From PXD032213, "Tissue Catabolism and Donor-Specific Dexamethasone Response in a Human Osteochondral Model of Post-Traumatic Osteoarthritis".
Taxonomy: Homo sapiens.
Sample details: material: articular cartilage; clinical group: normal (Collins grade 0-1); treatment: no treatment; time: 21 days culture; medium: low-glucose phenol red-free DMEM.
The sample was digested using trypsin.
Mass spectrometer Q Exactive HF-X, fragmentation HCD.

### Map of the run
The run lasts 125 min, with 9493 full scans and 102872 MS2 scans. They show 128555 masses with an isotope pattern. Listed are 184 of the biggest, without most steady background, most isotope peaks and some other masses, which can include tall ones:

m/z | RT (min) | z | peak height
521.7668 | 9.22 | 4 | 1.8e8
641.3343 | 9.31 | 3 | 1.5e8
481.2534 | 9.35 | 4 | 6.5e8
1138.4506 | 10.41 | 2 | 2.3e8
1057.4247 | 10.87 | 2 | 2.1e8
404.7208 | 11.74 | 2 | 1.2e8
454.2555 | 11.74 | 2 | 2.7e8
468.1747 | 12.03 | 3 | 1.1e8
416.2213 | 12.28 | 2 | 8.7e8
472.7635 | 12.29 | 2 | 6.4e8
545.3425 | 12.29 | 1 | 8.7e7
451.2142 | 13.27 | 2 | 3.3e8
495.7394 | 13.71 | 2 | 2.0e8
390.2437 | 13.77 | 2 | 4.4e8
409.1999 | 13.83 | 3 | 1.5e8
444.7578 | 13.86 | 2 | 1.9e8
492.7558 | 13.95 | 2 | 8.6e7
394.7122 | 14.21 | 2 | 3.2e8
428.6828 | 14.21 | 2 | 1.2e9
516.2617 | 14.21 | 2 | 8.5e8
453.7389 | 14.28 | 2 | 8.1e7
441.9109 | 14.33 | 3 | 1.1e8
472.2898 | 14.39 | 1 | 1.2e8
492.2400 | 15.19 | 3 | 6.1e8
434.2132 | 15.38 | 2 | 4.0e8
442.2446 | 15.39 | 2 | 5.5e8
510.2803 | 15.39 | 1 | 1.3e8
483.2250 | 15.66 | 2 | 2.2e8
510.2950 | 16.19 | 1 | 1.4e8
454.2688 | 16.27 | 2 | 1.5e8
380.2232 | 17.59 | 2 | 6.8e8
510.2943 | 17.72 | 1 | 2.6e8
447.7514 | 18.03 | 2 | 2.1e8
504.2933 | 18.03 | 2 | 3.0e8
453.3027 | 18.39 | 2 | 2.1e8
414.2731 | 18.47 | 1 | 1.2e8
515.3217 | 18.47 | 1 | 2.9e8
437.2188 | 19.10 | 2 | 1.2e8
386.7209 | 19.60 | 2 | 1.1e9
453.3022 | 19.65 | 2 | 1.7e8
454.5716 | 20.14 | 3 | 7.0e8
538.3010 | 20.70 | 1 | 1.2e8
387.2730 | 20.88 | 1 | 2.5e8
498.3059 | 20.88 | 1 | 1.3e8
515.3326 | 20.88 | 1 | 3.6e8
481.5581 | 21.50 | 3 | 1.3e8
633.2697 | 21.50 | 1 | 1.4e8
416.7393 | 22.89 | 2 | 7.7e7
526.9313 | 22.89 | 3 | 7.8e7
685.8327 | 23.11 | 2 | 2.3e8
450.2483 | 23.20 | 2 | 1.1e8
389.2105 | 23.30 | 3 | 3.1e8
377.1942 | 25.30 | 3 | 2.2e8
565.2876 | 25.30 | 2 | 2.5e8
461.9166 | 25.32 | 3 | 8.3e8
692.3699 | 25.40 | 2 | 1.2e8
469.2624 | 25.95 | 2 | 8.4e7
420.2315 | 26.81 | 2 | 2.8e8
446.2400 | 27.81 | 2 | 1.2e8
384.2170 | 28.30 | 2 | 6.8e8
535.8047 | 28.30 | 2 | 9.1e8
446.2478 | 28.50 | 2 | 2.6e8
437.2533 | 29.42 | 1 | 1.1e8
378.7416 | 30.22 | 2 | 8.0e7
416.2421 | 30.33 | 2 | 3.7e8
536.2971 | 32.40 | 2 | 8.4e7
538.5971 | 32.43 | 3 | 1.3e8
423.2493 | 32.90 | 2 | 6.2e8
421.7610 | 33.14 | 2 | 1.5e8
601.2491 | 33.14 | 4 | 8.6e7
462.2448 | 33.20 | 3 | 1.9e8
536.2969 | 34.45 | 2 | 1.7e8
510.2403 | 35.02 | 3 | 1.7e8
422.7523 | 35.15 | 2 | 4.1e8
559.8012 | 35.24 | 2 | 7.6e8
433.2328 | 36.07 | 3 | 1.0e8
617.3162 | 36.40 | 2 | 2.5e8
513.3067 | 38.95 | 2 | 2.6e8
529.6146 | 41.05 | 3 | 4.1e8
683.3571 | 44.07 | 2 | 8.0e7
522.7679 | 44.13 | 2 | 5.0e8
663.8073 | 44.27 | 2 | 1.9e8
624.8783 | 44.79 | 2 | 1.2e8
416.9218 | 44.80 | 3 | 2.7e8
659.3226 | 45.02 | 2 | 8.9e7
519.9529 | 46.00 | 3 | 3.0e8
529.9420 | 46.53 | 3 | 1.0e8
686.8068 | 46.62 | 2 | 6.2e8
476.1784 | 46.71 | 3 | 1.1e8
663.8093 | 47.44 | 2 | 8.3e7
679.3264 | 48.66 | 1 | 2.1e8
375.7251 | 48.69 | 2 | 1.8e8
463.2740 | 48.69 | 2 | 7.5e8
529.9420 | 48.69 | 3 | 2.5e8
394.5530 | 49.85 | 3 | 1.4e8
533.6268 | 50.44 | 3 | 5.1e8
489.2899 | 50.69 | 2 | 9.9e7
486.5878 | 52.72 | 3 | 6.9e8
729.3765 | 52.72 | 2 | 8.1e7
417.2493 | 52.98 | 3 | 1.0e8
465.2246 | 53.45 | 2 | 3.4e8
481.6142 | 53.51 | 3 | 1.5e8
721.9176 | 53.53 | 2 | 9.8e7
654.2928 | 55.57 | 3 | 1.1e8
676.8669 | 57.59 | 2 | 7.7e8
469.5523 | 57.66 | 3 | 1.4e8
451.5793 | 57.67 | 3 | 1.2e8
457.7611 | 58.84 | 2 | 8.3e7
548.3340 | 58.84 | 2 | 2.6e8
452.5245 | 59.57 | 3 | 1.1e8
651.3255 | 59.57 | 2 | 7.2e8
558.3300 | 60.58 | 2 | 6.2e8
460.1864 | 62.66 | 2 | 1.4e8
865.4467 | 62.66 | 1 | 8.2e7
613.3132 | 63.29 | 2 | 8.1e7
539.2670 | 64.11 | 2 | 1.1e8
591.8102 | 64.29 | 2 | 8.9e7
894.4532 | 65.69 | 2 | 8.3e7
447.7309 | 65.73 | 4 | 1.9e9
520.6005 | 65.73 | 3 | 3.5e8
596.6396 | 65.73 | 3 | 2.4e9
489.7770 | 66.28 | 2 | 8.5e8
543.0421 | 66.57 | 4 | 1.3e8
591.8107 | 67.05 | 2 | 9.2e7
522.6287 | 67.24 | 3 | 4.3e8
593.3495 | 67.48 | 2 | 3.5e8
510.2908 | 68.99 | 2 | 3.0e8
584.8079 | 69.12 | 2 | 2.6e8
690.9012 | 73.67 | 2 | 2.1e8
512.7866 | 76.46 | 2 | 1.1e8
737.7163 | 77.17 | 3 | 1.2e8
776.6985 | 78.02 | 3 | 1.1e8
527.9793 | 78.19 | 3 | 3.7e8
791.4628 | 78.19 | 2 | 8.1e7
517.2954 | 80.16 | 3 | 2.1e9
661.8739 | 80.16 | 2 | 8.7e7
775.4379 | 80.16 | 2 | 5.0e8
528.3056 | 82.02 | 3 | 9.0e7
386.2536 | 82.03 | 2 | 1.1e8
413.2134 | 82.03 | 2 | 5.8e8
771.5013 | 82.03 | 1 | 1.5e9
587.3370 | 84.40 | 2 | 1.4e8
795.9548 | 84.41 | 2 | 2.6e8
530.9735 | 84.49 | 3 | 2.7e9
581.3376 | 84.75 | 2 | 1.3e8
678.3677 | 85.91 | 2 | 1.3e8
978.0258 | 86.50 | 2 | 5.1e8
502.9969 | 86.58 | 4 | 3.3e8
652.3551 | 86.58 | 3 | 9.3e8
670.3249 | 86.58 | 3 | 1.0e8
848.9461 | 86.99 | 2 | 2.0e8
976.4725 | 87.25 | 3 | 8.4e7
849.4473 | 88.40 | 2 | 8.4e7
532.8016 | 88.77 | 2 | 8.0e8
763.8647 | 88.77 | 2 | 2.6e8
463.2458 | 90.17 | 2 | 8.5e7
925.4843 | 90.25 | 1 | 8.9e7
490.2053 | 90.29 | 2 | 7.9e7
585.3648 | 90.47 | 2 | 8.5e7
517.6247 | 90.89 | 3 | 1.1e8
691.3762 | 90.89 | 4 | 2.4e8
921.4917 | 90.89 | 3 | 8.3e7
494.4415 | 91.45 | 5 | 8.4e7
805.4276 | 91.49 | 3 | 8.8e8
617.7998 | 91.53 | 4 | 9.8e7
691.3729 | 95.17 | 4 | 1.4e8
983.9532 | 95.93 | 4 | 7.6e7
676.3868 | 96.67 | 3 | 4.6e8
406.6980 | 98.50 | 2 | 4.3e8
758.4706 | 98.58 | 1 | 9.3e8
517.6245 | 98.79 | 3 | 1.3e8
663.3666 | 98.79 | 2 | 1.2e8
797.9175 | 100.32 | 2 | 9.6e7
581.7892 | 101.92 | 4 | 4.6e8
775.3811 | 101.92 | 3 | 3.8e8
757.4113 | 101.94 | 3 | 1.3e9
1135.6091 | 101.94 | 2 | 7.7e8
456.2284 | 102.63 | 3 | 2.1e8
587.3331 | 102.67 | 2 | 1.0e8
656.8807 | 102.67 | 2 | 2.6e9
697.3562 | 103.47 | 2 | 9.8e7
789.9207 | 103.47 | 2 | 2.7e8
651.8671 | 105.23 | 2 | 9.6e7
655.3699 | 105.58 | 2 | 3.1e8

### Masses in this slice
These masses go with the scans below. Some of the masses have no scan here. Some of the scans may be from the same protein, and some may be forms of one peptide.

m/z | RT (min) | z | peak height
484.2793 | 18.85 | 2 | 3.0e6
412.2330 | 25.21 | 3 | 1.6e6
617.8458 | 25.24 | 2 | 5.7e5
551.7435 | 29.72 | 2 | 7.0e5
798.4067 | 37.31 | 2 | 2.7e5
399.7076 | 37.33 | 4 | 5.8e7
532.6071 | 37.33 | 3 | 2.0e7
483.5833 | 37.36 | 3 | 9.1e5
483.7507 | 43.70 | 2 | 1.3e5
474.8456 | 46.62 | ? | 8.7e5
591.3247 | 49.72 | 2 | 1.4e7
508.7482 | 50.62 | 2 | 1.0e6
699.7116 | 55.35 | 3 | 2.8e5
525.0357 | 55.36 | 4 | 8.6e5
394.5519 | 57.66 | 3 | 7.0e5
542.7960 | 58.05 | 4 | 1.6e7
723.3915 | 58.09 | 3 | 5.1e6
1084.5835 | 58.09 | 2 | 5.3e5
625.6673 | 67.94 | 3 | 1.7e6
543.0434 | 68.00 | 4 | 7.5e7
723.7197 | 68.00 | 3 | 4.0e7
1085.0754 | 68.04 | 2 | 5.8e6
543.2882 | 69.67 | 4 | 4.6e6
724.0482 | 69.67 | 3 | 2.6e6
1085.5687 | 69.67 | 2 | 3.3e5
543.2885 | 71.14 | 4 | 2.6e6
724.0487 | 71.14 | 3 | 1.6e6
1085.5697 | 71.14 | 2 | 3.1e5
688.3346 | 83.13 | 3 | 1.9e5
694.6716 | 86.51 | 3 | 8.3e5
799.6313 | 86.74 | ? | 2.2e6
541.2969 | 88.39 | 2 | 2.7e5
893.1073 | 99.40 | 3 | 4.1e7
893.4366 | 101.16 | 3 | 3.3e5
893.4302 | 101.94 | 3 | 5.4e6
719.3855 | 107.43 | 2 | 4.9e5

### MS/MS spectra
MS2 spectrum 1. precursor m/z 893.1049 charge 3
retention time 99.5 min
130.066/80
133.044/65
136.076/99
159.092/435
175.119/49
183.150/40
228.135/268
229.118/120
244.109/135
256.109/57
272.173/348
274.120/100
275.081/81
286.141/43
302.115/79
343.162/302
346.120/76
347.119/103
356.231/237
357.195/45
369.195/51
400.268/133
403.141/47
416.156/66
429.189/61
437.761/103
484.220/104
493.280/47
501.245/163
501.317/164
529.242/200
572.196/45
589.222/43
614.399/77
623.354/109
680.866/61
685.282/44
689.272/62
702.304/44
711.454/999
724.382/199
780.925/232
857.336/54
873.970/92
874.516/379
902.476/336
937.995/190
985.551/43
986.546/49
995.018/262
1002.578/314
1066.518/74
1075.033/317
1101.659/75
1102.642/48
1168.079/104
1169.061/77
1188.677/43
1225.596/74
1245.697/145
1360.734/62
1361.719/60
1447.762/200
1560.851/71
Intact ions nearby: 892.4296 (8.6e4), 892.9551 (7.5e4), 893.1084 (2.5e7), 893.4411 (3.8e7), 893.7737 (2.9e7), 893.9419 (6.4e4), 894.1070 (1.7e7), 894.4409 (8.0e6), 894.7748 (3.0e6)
Top candidate: GGLDWC(cam)NAGWLSDGSVQYPITKPR - 99%
From: Hyaluronan and proteoglycan link protein 1 (HAPLN1, P10915)
Marked peaks:
y1: 175.119
y2: 272.173
y3: 400.268
y4: 501.317
y5: 614.399
y6: 711.454
y6^2+: 356.231
y7: 874.516
y7^2+: 437.761
y8: 1002.578
y10: 1188.677
y11: 1245.697
y11^2+: 623.354
y12: 1360.734
y12^2+: 680.866
y13: 1447.762
y13^2+: 724.382
y14: 1560.851
y14^2+: 780.925
y15^2+: 873.970
y16^2+: 902.476
y17^2+: 937.995
y18^2+: 995.018
y19^2+: 1075.033
y20^2+: 1168.079
y21^2+: 1225.596
b3: 228.135
b4: 343.162
b5: 529.242
b6: 689.272
y8-NH3: 985.551
y8-NH3^2+: 493.280
y19-NH3^2+: 1066.518
b8-NH3: 857.336
a5: 501.245
int(LD): 229.118
int(GW): 244.109
int(DW-CO): 274.120
int(C(cam)N): 275.081
int(GLD): 286.141
int(DW): 302.115
int(C(cam)NA): 346.120
int(WC(cam)): 347.119
int(GWL): 357.195
int(C(cam)NAG): 403.141
int(NAGW): 429.189
imm(C(cam)): 133.044
imm(Y): 136.076
imm(W): 159.092
y8-NH3 isotope: 986.546

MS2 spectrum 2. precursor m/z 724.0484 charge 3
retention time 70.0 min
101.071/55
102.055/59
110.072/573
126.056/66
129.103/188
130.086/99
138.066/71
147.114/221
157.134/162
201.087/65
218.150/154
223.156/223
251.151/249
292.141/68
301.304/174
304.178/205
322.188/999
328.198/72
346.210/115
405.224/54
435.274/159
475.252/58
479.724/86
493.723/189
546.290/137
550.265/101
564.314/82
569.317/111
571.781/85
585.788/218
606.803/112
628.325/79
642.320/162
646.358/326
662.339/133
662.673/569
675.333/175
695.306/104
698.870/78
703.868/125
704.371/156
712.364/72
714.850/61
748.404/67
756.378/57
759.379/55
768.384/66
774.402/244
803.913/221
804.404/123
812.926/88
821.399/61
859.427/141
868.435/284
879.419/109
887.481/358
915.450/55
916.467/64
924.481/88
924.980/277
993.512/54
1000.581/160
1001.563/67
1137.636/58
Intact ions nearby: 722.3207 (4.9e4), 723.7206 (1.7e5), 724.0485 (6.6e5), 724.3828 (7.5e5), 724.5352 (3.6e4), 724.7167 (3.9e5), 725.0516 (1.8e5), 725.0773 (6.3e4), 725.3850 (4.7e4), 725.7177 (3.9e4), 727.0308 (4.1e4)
Top candidate: AIHIQ(deam)AEN(deam)GPHLLVEAEQAK - 99%
From: Hyaluronan and proteoglycan link protein 1 (HAPLN1, P10915)
Marked peaks:
y1: 147.114
y2: 218.150
y3: 346.210
y4: 475.252
y5: 546.290
y6: 675.333
y7: 774.402
y8: 887.481
y9: 1000.581
y10: 1137.636
y10^2+: 569.317
y12^2+: 646.358
y13^2+: 703.868
y14^2+: 768.384
y15^2+: 803.913
y16^2+: 868.435
y17^2+: 924.980
y18^2+: 993.512
y18^3+: 662.673
b3: 322.188
b4: 435.274
b5: 564.314
b8: 879.419
b11^2+: 585.788
b12^2+: 642.320
b13^2+: 698.870
b14^2+: 748.404
b15^2+: 812.926
y1-H2O: 129.103
y1-NH3: 130.086
y3-H2O: 328.198
y7-H2O: 756.378
y14-H2O^2+: 759.379
y16-H2O^2+: 859.427
y17-NH3^2+: 916.467
b3-H2O: 304.178
b15-NH3^2+: 804.404
a2: 157.134
int(Q(deam)A): 201.087
int(IH-CO): 223.156
int(IH): 251.151
int(GPH): 292.141
int(GPHL): 405.224
imm(Q): 101.071
imm(E): 102.055
imm(H): 110.072
y13^2+ isotope: 704.371

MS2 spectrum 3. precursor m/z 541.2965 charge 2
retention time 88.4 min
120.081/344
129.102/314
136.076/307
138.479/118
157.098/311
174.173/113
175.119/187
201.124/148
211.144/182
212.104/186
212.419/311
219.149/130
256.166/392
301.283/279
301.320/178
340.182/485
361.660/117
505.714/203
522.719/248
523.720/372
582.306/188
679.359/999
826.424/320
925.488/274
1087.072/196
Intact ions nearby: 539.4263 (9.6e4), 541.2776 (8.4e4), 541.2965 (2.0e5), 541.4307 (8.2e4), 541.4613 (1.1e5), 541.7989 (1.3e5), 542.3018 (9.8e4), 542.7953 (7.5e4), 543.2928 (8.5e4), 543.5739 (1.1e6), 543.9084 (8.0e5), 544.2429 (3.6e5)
Top candidate: GVVFPYFPR - 99%
From: Hyaluronan and proteoglycan link protein 1 (HAPLN1, P10915)
Marked peaks:
y1: 175.119
y4: 582.306
y5: 679.359
y5^2+: 340.182
y6: 826.424
y7: 925.488
b2: 157.098
b3: 256.166
a2: 129.102
imm(F): 120.081
imm(Y): 136.076

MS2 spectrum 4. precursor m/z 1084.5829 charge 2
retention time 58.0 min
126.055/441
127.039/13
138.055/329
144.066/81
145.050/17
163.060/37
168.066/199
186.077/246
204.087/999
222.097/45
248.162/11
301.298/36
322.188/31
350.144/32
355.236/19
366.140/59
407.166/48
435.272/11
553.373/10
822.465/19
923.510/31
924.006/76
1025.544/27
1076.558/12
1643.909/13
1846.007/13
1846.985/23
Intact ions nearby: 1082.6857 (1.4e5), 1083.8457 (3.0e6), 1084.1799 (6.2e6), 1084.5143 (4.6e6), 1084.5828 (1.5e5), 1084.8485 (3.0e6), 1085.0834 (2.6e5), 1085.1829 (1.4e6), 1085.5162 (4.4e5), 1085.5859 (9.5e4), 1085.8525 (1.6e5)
Top candidate: AIHIQAENGPHLLVEAEQAK - 60%
From: Hyaluronan and proteoglycan link protein 1 (HAPLN1, P10915), if the peptide is right
Marked peaks:
y17: 1846.985
b3: 322.188
b4: 435.272

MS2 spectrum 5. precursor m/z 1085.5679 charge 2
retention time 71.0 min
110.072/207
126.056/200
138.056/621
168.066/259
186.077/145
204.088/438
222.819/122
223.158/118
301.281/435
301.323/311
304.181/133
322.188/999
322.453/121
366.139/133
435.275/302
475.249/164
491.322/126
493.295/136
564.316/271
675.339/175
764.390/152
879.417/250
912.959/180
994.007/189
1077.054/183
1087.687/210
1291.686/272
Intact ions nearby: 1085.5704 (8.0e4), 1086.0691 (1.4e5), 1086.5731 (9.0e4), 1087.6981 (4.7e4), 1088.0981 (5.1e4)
The same neutral mass as scan 2, at another charge. Recurring here: scan 2's b3, b4, b5, b8, y4 and y6.
Top candidate: AIHIQ(deam)AEN(deam)GPHLLVEAEQAK - 90%
From: Hyaluronan and proteoglycan link protein 1 (HAPLN1, P10915)
Marked peaks:
y4: 475.249
y6: 675.339
y12: 1291.686
b3: 322.188
b4: 435.275
b5: 564.316
b7: 764.390
b8: 879.417
b17^2+: 912.959
b3-H2O: 304.181
parent-NH3^2+: 1077.054
imm(H): 110.072

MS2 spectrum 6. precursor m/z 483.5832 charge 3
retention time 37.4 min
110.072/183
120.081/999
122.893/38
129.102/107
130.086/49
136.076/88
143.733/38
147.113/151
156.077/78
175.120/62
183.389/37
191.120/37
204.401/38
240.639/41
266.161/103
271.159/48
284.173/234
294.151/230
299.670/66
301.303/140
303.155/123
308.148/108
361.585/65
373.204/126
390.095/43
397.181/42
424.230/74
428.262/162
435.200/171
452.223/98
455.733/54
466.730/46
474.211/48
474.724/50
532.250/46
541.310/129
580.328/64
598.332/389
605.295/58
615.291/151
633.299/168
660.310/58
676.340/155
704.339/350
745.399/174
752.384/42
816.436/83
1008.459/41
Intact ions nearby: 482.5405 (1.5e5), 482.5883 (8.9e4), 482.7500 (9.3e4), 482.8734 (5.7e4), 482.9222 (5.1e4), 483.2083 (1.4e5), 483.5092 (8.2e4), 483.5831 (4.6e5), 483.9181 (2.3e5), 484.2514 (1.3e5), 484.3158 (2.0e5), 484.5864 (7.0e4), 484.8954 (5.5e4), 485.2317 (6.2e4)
Top candidate: YRDPTAFGSGIHK - 99%
From: Hyaluronan and proteoglycan link protein 1 (HAPLN1, P10915)
Marked peaks:
y1: 147.113
y2: 284.173
y5: 541.310
y5^2+: 271.159
y6: 598.332
y6^2+: 299.670
y7: 745.399
y7^2+: 373.204
y8: 816.436
b3: 435.200
b4: 532.250
b5: 633.299
b6: 704.339
y1-H2O: 129.102
y1-NH3: 130.086
y2-H2O: 266.161
y6-H2O: 580.328
b5-H2O: 615.291
b5-H2O^2+: 308.148
a6: 676.340
imm(H): 110.072
imm(F): 120.081
imm(Y): 136.076

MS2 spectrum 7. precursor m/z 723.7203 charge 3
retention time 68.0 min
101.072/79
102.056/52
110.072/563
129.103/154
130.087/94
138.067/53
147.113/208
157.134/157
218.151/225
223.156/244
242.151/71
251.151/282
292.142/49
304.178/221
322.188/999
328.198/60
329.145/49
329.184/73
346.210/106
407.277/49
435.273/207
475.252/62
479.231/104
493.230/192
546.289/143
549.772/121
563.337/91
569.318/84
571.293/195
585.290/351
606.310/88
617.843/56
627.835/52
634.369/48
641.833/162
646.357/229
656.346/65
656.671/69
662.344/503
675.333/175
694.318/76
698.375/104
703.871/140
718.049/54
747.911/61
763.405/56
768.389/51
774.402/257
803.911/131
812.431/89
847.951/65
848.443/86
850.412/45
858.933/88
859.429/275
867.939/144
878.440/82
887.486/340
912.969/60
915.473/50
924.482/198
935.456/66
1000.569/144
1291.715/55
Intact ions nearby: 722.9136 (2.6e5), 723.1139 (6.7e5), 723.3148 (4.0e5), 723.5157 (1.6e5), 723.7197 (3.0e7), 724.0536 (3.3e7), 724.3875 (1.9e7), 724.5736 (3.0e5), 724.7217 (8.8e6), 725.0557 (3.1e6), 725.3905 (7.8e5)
Against scan 5, the neutral mass is about 0.98 Da lighter. Recurring here: scan 5's b3, b4, y4, y6 and y12. Shifted by that mass: that scan's b5 to 563.337, b7 to 763.405, b8 to 878.440.
Top candidate: AIHIQAEN(deam)GPHLLVEAEQAK - 99%
From: Hyaluronan and proteoglycan link protein 1 (HAPLN1, P10915)
Marked peaks:
y1: 147.113
y2: 218.151
y3: 346.210
y4: 475.252
y5: 546.289
y6: 675.333
y7: 774.402
y8: 887.486
y9: 1000.569
y10^2+: 569.318
y11^2+: 617.843
y12: 1291.715
y12^2+: 646.357
y13^2+: 703.871
y14^2+: 768.389
y15^2+: 803.911
y16^2+: 867.939
y17^2+: 924.482
y18^3+: 662.344
b3: 322.188
b4: 435.273
b5: 563.337
b6: 634.369
b7: 763.405
b8: 878.440
b9: 935.456
b11^2+: 585.290
b12^2+: 641.833
b13^2+: 698.375
b14^2+: 747.911
b15^2+: 812.431
b16^2+: 847.951
y1-H2O: 129.103
y1-NH3: 130.087
y3-H2O: 328.198
y3-NH3: 329.184
y16-H2O^2+: 858.933
y16-NH3^2+: 859.429
y17-H2O^2+: 915.473
b3-H2O: 304.178
a2: 157.134
a4: 407.277
parent-NH3^3+: 718.049
int(IH-CO): 223.156
int(IQ): 242.151
int(IH): 251.151
int(GPH): 292.142
int(QAE): 329.145
imm(Q): 101.072
imm(E): 102.056
imm(H): 110.072

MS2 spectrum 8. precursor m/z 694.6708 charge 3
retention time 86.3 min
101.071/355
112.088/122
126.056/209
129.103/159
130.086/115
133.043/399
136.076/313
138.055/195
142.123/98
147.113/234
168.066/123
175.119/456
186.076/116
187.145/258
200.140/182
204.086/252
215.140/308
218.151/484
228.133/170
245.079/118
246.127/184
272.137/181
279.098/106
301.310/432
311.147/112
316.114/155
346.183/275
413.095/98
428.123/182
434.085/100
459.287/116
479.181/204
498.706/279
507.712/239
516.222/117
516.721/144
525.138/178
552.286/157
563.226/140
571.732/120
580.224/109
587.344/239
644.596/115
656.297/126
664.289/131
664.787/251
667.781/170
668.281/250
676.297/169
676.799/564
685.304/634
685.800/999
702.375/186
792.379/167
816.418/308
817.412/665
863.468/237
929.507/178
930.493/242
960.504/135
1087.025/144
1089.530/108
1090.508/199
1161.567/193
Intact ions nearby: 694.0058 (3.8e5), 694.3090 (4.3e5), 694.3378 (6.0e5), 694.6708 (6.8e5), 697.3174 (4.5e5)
Top candidate: LTYDEAVQAC(cam)LN(deam)DGAQIAK isolated at M+1 - 90%
From: Hyaluronan and proteoglycan link protein 1 (HAPLN1, P10915)
Marked peaks:
y1: 147.113
y2: 218.151
y4: 459.287
y6: 587.344
y7: 702.375
y8: 817.412
y9: 930.493
y10: 1090.508
y11: 1161.567
b2: 215.140
b7: 792.379
y1-H2O: 129.103
y1-NH3: 130.086
y2-H2O: 200.140
a2: 187.145
int(DEA): 316.114
int(YDEA): 479.181
imm(Q): 101.071
imm(C(cam)): 133.043
imm(Y): 136.076

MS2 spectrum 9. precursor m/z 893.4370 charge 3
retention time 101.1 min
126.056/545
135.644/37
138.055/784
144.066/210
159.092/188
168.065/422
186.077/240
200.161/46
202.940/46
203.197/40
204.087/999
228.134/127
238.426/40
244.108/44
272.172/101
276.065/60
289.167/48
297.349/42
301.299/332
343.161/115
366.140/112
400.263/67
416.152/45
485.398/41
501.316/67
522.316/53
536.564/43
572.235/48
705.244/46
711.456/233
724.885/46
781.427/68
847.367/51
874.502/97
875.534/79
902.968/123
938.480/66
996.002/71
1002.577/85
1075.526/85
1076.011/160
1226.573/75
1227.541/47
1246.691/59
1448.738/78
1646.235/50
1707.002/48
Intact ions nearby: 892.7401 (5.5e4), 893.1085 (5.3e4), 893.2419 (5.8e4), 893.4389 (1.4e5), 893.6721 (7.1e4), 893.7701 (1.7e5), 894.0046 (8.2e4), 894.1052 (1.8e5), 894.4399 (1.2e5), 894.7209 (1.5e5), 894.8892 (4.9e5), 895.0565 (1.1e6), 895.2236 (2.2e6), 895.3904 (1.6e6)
Top candidate: GGLDWC(cam)NAGWLSDGSVQ(deam)YPITKPR - 45%
From: Hyaluronan and proteoglycan link protein 1 (HAPLN1, P10915), if the peptide is right
Marked peaks:
y2: 272.172
y3: 400.263
y4: 501.316
y6: 711.456
y7: 874.502
y11: 1246.691
y13: 1448.738
y13^2+: 724.885
y14^2+: 781.427
y16^2+: 902.968
y17^2+: 938.480
y19^2+: 1075.526
b3: 228.134
b4: 343.161
imm(W): 159.092

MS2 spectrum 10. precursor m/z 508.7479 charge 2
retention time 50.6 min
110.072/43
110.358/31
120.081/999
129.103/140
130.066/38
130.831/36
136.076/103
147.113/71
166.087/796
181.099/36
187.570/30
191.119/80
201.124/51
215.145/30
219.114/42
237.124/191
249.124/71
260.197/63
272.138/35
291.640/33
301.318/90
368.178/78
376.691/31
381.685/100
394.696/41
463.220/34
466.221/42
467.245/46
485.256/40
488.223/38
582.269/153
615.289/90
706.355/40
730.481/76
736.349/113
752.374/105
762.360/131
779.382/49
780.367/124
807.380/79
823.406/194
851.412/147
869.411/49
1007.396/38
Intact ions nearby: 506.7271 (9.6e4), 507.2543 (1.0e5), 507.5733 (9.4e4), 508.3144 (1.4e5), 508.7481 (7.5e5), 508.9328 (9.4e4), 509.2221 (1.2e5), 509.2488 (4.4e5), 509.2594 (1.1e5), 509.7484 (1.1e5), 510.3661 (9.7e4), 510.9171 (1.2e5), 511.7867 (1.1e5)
Top candidate: FYRDPTAF - 99%
From: Hyaluronan and proteoglycan link protein 1 (HAPLN1, P10915)
Marked peaks:
y1: 166.087
y2: 237.124
y6: 706.355
y7: 869.411
b3: 467.245
b4: 582.269
b4^2+: 291.640
b6: 780.367
b7: 851.412
y2-H2O: 219.114
b6-H2O: 762.360
b6-H2O^2+: 381.685
a6: 752.374
int(RD): 272.138
imm(F): 120.081
imm(Y): 136.076

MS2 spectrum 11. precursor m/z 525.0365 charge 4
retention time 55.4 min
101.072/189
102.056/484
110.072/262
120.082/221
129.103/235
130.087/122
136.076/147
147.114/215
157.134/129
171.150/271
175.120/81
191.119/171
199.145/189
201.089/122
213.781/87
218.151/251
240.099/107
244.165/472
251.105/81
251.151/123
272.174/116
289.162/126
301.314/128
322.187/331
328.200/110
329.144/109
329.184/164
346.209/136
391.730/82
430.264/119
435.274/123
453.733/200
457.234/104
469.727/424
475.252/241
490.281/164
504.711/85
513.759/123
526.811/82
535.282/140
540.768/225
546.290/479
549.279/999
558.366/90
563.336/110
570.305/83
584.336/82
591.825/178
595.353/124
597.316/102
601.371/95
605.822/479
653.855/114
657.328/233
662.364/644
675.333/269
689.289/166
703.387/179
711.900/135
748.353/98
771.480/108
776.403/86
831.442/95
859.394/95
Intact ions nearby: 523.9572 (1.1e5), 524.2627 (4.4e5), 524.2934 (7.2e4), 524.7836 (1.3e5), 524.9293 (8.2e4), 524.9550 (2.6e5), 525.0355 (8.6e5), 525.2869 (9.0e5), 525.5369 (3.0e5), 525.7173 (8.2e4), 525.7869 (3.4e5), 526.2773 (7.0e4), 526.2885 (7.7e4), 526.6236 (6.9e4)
Against scan 7, this peptide measures about 72.02 Da lighter. The peaks in common include that scan's y1, y2, y3, y4, y5 and y6. Shifted by that mass, divided by the ion's charge: scan 7's b11^2+ to 549.279 (b10^2+ here), b12^2+ to 605.822 (b11^2+ here), b13^2+ to 662.364 (b12^2+ here), b14^2+ to 711.900 (b13^2+ here).
Top candidate: IHIQAENGPHLLVEAEQAK - 99%
From: Hyaluronan and proteoglycan link protein 1 (HAPLN1, P10915)
Marked peaks:
y1: 147.114
y2: 218.151
y3: 346.209
y4: 475.252
y5: 546.290
y6: 675.333
b2: 251.151
b5: 563.336
b10^2+: 549.279
b11^2+: 605.822
b12^2+: 662.364
b13^2+: 711.900
y1-H2O: 129.103
y1-NH3: 130.087
y3-H2O: 328.200
y3-NH3: 329.184
y6-H2O: 657.328
b10-NH3^2+: 540.768
b11-NH3^2+: 597.316
b12-NH3^2+: 653.855
int(AE): 201.089
int(QAE): 329.144
imm(Q): 101.072
imm(E): 102.056
imm(H): 110.072

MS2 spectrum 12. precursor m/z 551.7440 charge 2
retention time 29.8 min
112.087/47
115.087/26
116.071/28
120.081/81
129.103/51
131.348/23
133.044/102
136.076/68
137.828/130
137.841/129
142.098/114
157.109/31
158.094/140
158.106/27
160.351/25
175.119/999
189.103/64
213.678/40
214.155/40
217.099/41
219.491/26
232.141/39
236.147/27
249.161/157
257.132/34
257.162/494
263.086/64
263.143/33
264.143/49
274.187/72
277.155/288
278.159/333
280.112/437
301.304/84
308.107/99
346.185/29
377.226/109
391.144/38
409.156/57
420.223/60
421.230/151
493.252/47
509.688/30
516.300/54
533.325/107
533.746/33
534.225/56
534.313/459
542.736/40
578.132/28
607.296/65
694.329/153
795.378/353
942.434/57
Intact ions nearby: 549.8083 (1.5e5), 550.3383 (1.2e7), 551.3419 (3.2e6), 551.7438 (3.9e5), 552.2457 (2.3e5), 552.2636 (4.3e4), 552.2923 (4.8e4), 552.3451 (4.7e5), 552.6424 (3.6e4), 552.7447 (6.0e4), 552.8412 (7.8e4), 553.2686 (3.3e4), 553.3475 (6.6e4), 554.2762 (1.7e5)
Top candidate: C(cam)FTSNFNGR - 99%
From: Hyaluronan and proteoglycan link protein 1 (HAPLN1, P10915)
Marked peaks:
y1: 175.119
y2: 232.141
y3: 346.185
y4: 493.252
y5: 607.296
y6: 694.329
y7: 795.378
b2: 308.107
b3: 409.156
y1-H2O: 157.109
y1-NH3: 158.094
b3-H2O: 391.144
a1: 133.044
a2: 280.112
parent-H2O^2+: 542.736
imm(R-NH3): 112.087
imm(F): 120.081

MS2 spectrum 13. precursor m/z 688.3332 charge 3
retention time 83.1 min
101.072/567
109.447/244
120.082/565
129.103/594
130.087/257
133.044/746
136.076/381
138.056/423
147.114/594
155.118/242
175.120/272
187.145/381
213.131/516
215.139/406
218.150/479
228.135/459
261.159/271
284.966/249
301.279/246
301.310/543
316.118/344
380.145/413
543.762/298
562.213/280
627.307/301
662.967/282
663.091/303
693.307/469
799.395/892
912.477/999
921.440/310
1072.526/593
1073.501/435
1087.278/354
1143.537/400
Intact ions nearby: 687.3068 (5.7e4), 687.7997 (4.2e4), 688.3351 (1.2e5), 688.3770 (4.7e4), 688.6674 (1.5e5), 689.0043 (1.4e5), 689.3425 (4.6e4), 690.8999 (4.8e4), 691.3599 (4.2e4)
Top candidate: LTYDEAVQAC(cam)LN(-nh3)DGAQIAK - 25% / LTYDEAVQAC(cam)LNDGAQ(-nh3)IAK - 10%
From: Hyaluronan and proteoglycan link protein 1 (HAPLN1, P10915), if the peptide is right
Marked peaks for the leading candidate:
y1: 147.114
y2: 218.150
y8: 799.395
y9: 912.477
y10: 1072.526
y11: 1143.537
b2: 215.139
b6: 693.307
y1-H2O: 129.103
y1-NH3: 130.087
y12-H2O^2+: 627.307
a2: 187.145
int(VQ): 228.135
int(TYD): 380.145
imm(Q): 101.072
imm(C(cam)): 133.044
imm(Y): 136.076

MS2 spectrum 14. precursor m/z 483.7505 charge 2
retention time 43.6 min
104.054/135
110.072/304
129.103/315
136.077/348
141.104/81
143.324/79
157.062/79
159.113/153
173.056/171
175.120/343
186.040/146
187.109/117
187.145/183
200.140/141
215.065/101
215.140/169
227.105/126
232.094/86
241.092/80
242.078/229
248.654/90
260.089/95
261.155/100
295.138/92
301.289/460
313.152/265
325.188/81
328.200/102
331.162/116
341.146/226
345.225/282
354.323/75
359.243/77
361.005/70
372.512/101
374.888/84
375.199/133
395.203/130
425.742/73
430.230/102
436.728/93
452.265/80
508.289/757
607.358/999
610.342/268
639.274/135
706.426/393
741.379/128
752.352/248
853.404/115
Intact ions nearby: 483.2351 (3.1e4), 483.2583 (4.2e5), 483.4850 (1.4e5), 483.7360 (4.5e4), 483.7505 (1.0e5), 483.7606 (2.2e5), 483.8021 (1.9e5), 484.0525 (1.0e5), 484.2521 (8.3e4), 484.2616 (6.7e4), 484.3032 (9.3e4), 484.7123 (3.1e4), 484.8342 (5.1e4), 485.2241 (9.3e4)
Top candidate: LTLEDYGR - 99%
From: Hyaluronan and proteoglycan link protein 1 (HAPLN1, P10915)
Marked peaks:
y1: 175.120
y3: 395.203
y5: 639.274
y6: 752.352
y7: 853.404
b2: 215.140
a2: 187.145
imm(Y): 136.077

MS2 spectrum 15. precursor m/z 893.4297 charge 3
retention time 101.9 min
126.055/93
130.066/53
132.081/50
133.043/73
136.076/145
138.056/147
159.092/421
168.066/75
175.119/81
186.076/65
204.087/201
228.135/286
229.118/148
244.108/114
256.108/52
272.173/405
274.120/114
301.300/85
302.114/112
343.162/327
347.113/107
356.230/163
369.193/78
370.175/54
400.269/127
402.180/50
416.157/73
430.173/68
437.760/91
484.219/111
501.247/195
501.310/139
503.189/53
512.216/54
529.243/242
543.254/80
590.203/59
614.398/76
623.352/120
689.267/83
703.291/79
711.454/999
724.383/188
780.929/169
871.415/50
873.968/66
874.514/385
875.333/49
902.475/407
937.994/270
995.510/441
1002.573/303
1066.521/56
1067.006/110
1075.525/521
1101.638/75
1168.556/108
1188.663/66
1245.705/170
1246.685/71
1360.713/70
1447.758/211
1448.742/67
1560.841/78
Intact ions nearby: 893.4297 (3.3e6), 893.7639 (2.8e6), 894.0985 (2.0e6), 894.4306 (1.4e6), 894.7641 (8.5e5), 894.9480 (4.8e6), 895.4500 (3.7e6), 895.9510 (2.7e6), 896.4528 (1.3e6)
Compared with scan 1, the neutral mass is about 0.97 Da heavier. Recurring here: scan 1's y12, y13, y13^2+, y14, y14^2+, y15^2+, y16^2+ and y17^2+. Moved by the same mass, divided by the ion's charge: scan 1's y18^2+ to 995.510, y19^2+ to 1075.525, y20^2+ to 1168.556.
Top candidate: GGLDWC(cam)N(deam)AGWLSDGSVQYPITKPR - 99%
From: Hyaluronan and proteoglycan link protein 1 (HAPLN1, P10915)
Marked peaks:
y1: 175.119
y2: 272.173
y3: 400.269
y4: 501.310
y5: 614.398
y6: 711.454
y6^2+: 356.230
y7: 874.514
y7^2+: 437.760
y8: 1002.573
y9: 1101.638
y10: 1188.663
y11: 1245.705
y11^2+: 623.352
y12: 1360.713
y13: 1447.758
y13^2+: 724.383
y14: 1560.841
y14^2+: 780.929
y15^2+: 873.968
y16^2+: 902.475
y17^2+: 937.994
y18^2+: 995.510
y19^2+: 1075.525
y20^2+: 1168.556
b3: 228.135
b4: 343.162
b5: 529.243
b6: 689.267
b8: 875.333
y19-H2O^2+: 1066.521
y19-NH3^2+: 1067.006
a5: 501.247
int(LD): 229.118
int(GW): 244.108
int(DW-CO): 274.120
int(DW): 302.114
int(N(deam)AGW): 430.173
imm(C(cam)): 133.043
imm(Y): 136.076
imm(W): 159.092

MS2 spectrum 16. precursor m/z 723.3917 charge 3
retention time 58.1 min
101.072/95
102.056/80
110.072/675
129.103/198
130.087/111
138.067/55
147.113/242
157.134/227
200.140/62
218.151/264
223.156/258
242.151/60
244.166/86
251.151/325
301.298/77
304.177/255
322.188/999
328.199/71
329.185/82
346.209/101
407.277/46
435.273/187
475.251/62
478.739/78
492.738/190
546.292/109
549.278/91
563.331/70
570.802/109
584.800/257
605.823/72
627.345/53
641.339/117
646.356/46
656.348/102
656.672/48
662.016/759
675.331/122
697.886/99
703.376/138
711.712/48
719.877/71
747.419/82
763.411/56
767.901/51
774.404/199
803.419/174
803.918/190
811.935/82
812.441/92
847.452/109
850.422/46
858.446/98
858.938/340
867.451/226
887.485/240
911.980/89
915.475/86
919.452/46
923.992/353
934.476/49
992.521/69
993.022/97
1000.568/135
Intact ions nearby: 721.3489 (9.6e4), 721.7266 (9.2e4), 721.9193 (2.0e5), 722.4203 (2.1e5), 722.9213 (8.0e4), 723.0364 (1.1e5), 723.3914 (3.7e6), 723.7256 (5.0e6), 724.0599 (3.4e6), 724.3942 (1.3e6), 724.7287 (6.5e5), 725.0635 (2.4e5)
Against scan 7, this peptide measures about 0.99 Da lighter. Shared peaks include that scan's y3, y4, y5, y6, y7, y8, y9 and y12^2+. Moved by the same mass, divided by the ion's charge: that scan's b9 to 934.476, b11^2+ to 584.800, b12^2+ to 641.339, b13^2+ to 697.886, b14^2+ to 747.419.
Top candidate: AIHIQAENGPHLLVEAEQAK - 99%
From: Hyaluronan and proteoglycan link protein 1 (HAPLN1, P10915)
Marked peaks:
y1: 147.113
y2: 218.151
y3: 346.209
y4: 475.251
y5: 546.292
y6: 675.331
y7: 774.404
y8: 887.485
y9: 1000.568
y12^2+: 646.356
y13^2+: 703.376
y14^2+: 767.901
y15^2+: 803.419
y16^2+: 867.451
y17^2+: 923.992
y18^2+: 992.521
y18^3+: 662.016
b3: 322.188
b4: 435.273
b5: 563.331
b7: 763.411
b9: 934.476
b11^2+: 584.800
b12^2+: 641.339
b13^2+: 697.886
b14^2+: 747.419
b15^2+: 811.935
b16^2+: 847.452
b17^2+: 911.980
y1-H2O: 129.103
y1-NH3: 130.087
y2-H2O: 200.140
y3-H2O: 328.199
y3-NH3: 329.185
y16-H2O^2+: 858.446
y16-NH3^2+: 858.938
y17-NH3^2+: 915.475
b3-H2O: 304.177
a2: 157.134
a4: 407.277
int(IH-CO): 223.156
int(IQ): 242.151
int(IH): 251.151
imm(Q): 101.072
imm(E): 102.056
imm(H): 110.072
y15^2+ isotope: 803.918
b15^2+ isotope: 812.441
y18^2+ isotope: 993.022

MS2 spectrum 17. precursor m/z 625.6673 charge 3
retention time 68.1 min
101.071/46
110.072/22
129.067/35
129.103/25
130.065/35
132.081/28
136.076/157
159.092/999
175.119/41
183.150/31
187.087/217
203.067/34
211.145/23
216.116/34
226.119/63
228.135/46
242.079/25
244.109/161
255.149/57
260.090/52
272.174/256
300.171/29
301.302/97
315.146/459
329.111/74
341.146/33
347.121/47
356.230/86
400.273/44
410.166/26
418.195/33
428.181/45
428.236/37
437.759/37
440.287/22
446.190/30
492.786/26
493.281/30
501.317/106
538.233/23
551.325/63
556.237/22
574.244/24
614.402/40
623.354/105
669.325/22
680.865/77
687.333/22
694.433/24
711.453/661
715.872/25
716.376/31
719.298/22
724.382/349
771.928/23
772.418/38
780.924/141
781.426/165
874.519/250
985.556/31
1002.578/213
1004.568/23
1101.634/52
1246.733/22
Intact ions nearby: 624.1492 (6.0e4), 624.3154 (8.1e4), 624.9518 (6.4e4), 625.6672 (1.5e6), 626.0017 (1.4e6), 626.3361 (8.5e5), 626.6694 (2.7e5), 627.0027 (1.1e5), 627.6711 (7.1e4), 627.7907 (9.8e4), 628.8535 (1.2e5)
Relative to scan 1, this peptide measures about 802.31 Da lighter. The peaks in common include that scan's y6^2+, y7, y7^2+, y8, y11^2+, y12^2+, y13^2+ and y14^2+.
Top candidate: AGWLSDGSVQYPITKPR - 99%
From: Hyaluronan and proteoglycan link protein 1 (HAPLN1, P10915)
Marked peaks:
y1: 175.119
y2: 272.174
y3: 400.273
y4: 501.317
y5: 614.402
y6: 711.453
y6^2+: 356.230
y7: 874.519
y7^2+: 437.759
y8: 1002.578
y9: 1101.634
y9^2+: 551.325
y11^2+: 623.354
y12^2+: 680.865
y13^2+: 724.382
y14^2+: 780.924
b2: 129.067
b3: 315.146
b4: 428.236
y2-NH3: 255.149
y6-NH3: 694.433
y8-NH3: 985.556
y8-H2O^2+: 492.786
y8-NH3^2+: 493.281
y13-NH3^2+: 715.872
y14-H2O^2+: 771.928
y14-NH3^2+: 772.418
a2: 101.071
int(PI-CO): 183.150
int(SD): 203.067
int(PI): 211.145
int(GW-CO): 216.116
int(VQ): 228.135
int(SDG-H2O): 242.079
int(GW): 244.109
int(SDG): 260.090
int(WL): 300.171
int(SDGS): 347.121
int(PITK): 440.287
imm(Y): 136.076
imm(W): 159.092
y13-NH3^2+ isotope: 716.376
y14^2+ isotope: 781.426

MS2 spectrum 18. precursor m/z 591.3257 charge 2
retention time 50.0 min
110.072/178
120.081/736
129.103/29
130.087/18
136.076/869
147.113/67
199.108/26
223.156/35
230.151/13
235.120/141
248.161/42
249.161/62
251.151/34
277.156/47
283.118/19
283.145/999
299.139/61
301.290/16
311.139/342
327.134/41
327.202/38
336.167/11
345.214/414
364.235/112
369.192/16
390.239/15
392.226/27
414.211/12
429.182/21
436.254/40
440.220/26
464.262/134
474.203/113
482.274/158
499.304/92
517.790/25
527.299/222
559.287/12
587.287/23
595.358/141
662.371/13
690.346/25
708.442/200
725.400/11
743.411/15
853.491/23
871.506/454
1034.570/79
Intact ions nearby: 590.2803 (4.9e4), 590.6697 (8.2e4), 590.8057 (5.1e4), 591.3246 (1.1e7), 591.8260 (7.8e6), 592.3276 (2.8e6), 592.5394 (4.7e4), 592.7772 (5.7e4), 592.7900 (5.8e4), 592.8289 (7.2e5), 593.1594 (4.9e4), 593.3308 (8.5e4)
Top candidate: FYYLIHPTK - 99%
From: Hyaluronan and proteoglycan link protein 1 (HAPLN1, P10915)
Marked peaks:
y1: 147.113
y2: 248.161
y3: 345.214
y4: 482.274
y5: 595.358
y6: 708.442
y7: 871.506
y7^2+: 436.254
y8: 1034.570
y8^2+: 517.790
b2: 311.139
b3: 474.203
b4: 587.287
y1-H2O: 129.103
y1-NH3: 130.087
y2-H2O: 230.151
y3-H2O: 327.202
y4-H2O: 464.262
y7-H2O: 853.491
a2: 283.145
int(PT): 199.108
int(IH-CO): 223.156
int(HP): 235.120
int(YL-CO): 249.161
int(IH): 251.151
int(YL): 277.156
int(YY-CO): 299.139
int(YY): 327.134
int(HPT): 336.167
int(LIH): 364.235
int(YLI): 390.239
int(YYL): 440.220
int(YLIH): 527.299
imm(H): 110.072
imm(F): 120.081
imm(Y): 136.076

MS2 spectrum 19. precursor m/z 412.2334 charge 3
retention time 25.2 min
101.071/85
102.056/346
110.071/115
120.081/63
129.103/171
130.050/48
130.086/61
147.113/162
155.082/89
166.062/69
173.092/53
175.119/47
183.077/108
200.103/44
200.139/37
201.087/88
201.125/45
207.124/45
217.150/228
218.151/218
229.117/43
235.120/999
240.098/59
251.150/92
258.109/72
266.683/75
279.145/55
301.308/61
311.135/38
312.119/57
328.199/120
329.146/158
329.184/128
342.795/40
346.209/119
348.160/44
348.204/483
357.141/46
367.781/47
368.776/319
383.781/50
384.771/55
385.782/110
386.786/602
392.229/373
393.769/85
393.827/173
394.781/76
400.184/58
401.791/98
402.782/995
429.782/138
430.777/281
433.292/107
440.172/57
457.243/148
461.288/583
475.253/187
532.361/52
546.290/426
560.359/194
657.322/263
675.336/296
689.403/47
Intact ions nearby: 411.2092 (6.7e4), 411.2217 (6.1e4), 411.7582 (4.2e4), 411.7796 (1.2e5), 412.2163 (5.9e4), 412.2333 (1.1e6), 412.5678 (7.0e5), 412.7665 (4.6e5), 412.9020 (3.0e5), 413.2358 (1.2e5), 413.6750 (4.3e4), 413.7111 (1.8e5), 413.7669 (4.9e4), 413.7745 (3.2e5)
Against scan 11, this peptide measures about 862.44 Da lighter. Shared peaks include that scan's y1, y2, y3, y4, y5 and y6.
Top candidate: PHLLVEAEQAK - 99%
From: Hyaluronan and proteoglycan link protein 1 (HAPLN1, P10915)
Marked peaks:
y1: 147.113
y2: 218.151
y3: 346.209
y4: 475.253
y5: 546.290
y6: 675.336
b2: 235.120
b3: 348.204
b4: 461.288
b5: 560.359
b6: 689.403
y1-H2O: 129.103
y1-NH3: 130.086
y2-H2O: 200.139
y2-NH3: 201.125
y3-H2O: 328.199
y3-NH3: 329.184
y4-H2O: 457.243
y6-H2O: 657.322
a2: 207.124
a4: 433.292
a5: 532.361
int(EA-CO): 173.092
int(EA-H2O): 183.077
int(QA): 200.103
int(EA): 201.087
int(VE): 229.117
int(EQ-H2O): 240.098
int(HL): 251.150
int(EQ): 258.109
int(AEQ-H2O): 311.135
int(AEQ): 329.146
int(AEQA): 400.184
imm(Q): 101.071
imm(E): 102.056
imm(H): 110.071

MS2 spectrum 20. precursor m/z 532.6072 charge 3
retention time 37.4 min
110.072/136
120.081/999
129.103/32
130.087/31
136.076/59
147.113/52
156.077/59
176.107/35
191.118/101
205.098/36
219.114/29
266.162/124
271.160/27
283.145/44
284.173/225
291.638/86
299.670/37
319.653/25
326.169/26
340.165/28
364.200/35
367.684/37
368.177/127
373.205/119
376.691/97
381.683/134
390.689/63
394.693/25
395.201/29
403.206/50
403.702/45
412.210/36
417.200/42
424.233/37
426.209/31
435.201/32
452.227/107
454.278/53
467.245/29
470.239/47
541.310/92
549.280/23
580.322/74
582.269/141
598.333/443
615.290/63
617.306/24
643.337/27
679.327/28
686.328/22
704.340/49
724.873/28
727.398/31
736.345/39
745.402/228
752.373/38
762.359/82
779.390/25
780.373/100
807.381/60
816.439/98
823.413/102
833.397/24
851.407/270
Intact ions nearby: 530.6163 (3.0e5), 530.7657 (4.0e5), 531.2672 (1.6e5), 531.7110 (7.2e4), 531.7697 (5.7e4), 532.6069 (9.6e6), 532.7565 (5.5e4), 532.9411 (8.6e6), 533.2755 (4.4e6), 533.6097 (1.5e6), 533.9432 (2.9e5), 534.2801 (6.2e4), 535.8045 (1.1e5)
Relative to scan 6, the neutral mass is about 147.07 Da heavier. The two peak together, so the shorter may have broken off the longer in the ion source. The peaks in common include that scan's y2, y5, y5^2+, y6, y6^2+, y7, y7^2+ and y8. Shifted by that mass: that scan's b3 to 582.269 (b4 here), b4 to 679.327 (b5 here), b5 to 780.373 (b6 here), b6 to 851.407 (b7 here).
Top candidate: FYRDPTAFGSGIHK - 99%
From: Hyaluronan and proteoglycan link protein 1 (HAPLN1, P10915)
Marked peaks:
y1: 147.113
y2: 284.173
y4: 454.278
y5: 541.310
y5^2+: 271.160
y6: 598.333
y6^2+: 299.670
y7: 745.402
y7^2+: 373.205
y8: 816.439
y12^2+: 643.337
y13^2+: 724.873
b3: 467.245
b4: 582.269
b4^2+: 291.638
b5: 679.327
b5^2+: 340.165
b6: 780.373
b6^2+: 390.689
b7: 851.407
b7^2+: 426.209
y1-H2O: 129.103
y1-NH3: 130.087
y2-H2O: 266.162
y6-H2O: 580.322
y7-H2O: 727.398
y7-H2O^2+: 364.200
b6-H2O: 762.359
b6-H2O^2+: 381.683
b7-H2O: 833.397
b7-H2O^2+: 417.200
a2: 283.145
a6: 752.373
a7: 823.413
int(AF-CO): 191.118
int(FG): 205.098
int(AF): 219.114
int(YRD): 435.201
int(RDPT): 470.239
imm(H): 110.072
imm(F): 120.081
imm(Y): 136.076

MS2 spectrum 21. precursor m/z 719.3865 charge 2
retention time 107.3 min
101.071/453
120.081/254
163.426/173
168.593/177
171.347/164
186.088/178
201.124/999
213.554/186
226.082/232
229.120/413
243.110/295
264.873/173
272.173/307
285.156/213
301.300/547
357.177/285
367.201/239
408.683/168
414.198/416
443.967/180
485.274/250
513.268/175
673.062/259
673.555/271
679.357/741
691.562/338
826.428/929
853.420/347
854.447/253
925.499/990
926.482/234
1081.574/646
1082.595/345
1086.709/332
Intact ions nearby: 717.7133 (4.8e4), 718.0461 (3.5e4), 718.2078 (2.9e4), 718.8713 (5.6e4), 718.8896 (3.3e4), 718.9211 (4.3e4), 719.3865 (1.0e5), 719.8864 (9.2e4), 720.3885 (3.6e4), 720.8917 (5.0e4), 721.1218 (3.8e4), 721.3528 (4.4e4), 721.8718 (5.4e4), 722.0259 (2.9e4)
Against scan 3, this peptide measures about 356.18 Da heavier. The peaks in common include that scan's y5, y6 and y7. Shifted by that mass: that scan's b2 to 513.268 (b5 here).
Top candidate: DLQGVVFPYFPR - 99%
From: Hyaluronan and proteoglycan link protein 1 (HAPLN1, P10915)
Marked peaks:
y2: 272.173
y5: 679.357
y6: 826.428
y7: 925.499
y9: 1081.574
b2: 229.120
b3: 357.177
b4: 414.198
b5: 513.268
a2: 201.124
a5: 485.274
int(QG): 186.088
int(QGV): 285.156
imm(Q): 101.071
imm(F): 120.081

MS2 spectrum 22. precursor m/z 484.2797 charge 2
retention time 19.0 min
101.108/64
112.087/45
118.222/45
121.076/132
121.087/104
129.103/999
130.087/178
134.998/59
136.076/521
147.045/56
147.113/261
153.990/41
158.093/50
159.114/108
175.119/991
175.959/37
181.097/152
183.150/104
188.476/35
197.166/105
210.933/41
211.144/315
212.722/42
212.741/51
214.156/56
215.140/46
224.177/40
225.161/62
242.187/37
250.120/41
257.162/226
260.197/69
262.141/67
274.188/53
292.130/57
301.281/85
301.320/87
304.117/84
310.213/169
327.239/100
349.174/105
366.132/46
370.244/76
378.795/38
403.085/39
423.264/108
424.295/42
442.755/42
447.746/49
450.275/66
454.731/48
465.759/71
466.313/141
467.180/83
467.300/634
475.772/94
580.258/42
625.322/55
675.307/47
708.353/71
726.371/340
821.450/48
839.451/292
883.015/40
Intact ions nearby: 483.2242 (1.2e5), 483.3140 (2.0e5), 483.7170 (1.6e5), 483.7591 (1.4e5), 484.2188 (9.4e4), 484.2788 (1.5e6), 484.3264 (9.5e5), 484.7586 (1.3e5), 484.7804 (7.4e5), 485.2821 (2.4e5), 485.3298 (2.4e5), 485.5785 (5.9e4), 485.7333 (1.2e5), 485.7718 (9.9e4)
Top candidate: KLTSDYLK - 99%
From: Hyaluronan and proteoglycan link protein 1 (HAPLN1, P10915)
Marked peaks:
y1: 147.113
y2: 260.197
y3: 423.264
y5: 625.322
y6: 726.371
y7: 839.451
b2: 242.187
b6: 708.353
b7: 821.450
y1-H2O: 129.103
y1-NH3: 130.087
b2-H2O: 224.177
b2-NH3: 225.161
a1: 101.108
parent-NH3^2+: 475.772
int(TSD): 304.117
int(SDY): 366.132
int(TSDY): 467.180
imm(Y): 136.076

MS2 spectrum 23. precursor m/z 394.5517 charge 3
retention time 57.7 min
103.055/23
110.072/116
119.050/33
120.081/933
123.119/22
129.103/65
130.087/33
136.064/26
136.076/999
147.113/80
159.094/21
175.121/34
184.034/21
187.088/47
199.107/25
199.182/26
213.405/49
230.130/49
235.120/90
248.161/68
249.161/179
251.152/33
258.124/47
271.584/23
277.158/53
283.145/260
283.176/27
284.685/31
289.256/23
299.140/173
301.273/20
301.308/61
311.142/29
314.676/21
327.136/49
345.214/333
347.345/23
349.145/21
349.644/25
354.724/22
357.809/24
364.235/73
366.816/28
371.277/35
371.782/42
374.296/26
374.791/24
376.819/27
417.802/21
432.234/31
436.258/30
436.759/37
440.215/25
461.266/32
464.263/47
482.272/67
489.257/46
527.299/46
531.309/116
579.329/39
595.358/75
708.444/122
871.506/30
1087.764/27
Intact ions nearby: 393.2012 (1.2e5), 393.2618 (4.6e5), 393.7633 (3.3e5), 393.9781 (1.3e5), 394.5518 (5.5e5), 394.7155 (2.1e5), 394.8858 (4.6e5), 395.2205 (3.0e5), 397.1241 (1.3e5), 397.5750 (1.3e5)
The same neutral mass as scan 18, at another charge, but 8 min later. Shared peaks include scan 18's y1, y2, y3, y4, y5, y6, y7 and y7^2+.
Top candidate: FYYLIHPTK - 99%
From: Hyaluronan and proteoglycan link protein 1 (HAPLN1, P10915)
Marked peaks:
y1: 147.113
y2: 248.161
y3: 345.214
y4: 482.272
y5: 595.358
y6: 708.444
y6^2+: 354.724
y7: 871.506
y7^2+: 436.258
b2: 311.142
y1-H2O: 129.103
y1-NH3: 130.087
y4-H2O: 464.263
a2: 283.145
int(PT): 199.107
int(HP): 235.120
int(YL-CO): 249.161
int(IH): 251.152
int(YL): 277.158
int(YY-CO): 299.140
int(YY): 327.136
int(LIH): 364.235
int(YLIH): 527.299
imm(H): 110.072
imm(F): 120.081
imm(Y): 136.076

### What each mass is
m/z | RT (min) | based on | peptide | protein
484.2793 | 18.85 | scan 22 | KLTSDYLK | HAPLN1
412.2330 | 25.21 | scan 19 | PHLLVEAEQAK | HAPLN1
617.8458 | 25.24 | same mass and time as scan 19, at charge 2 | PHLLVEAEQAK | HAPLN1
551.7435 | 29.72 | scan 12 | C(cam)FTSNFNGR | HAPLN1
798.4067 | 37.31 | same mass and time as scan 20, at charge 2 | FYRDPTAFGSGIHK | HAPLN1
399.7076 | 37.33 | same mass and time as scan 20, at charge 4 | FYRDPTAFGSGIHK | HAPLN1
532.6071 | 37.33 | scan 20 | FYRDPTAFGSGIHK | HAPLN1
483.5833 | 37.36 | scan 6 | YRDPTAFGSGIHK | HAPLN1
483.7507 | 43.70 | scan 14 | LTLEDYGR | HAPLN1
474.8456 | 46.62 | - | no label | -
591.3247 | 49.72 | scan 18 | FYYLIHPTK | HAPLN1
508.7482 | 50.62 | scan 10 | FYRDPTAF | HAPLN1
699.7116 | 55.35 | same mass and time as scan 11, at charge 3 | IHIQAENGPHLLVEAEQAK | HAPLN1
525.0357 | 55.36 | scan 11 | IHIQAENGPHLLVEAEQAK | HAPLN1
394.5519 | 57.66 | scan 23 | FYYLIHPTK | HAPLN1
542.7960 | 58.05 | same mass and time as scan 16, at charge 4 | AIHIQAENGPHLLVEAEQAK | HAPLN1
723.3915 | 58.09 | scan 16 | AIHIQAENGPHLLVEAEQAK | HAPLN1
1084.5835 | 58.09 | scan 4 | AIHIQAENGPHLLVEAEQAK (uncertain) | HAPLN1, if the peptide is right
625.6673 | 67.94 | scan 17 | AGWLSDGSVQYPITKPR | HAPLN1
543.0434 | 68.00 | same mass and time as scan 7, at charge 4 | AIHIQAEN(deam)GPHLLVEAEQAK | HAPLN1
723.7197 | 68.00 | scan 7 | AIHIQAEN(deam)GPHLLVEAEQAK | HAPLN1
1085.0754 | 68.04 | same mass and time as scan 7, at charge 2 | AIHIQAEN(deam)GPHLLVEAEQAK | HAPLN1
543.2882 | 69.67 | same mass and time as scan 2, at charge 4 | AIHIQ(deam)AEN(deam)GPHLLVEAEQAK | HAPLN1
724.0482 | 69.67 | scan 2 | AIHIQ(deam)AEN(deam)GPHLLVEAEQAK | HAPLN1
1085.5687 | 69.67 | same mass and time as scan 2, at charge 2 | AIHIQ(deam)AEN(deam)GPHLLVEAEQAK | HAPLN1
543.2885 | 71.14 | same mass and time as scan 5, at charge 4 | AIHIQ(deam)AEN(deam)GPHLLVEAEQAK | HAPLN1
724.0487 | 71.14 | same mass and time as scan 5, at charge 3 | AIHIQ(deam)AEN(deam)GPHLLVEAEQAK | HAPLN1
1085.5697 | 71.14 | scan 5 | AIHIQ(deam)AEN(deam)GPHLLVEAEQAK | HAPLN1
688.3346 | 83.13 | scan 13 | LTYDEAVQAC(cam)LN(-nh3)DGAQIAK (only a guess) | HAPLN1, if the peptide is right
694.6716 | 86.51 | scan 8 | LTYDEAVQAC(cam)LN(deam)DGAQIAK isolated at M+1 | HAPLN1
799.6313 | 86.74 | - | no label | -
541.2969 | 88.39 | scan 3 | GVVFPYFPR | HAPLN1
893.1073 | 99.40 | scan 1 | GGLDWC(cam)NAGWLSDGSVQYPITKPR | HAPLN1
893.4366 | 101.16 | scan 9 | GGLDWC(cam)NAGWLSDGSVQ(deam)YPITKPR (only a guess) | HAPLN1, if the peptide is right
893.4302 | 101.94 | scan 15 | GGLDWC(cam)N(deam)AGWLSDGSVQYPITKPR | HAPLN1
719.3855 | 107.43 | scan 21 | DLQGVVFPYFPR | HAPLN1

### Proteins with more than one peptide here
- Scans 1, 2, 3, 5, 6, 7, 8, 10, 11, 12, 14, 15, 16, 17, 18, 19, 20, 21, 22 and 23: 15 peptides of Hyaluronan and proteoglycan link protein 1 (HAPLN1, P10915). These scans cover residues 29-48, 63-76, 83-90, 129-136, 155-166, 200-223 and 252-288 of its 354 residues. Scans 4, 9 and 13 may belong here too.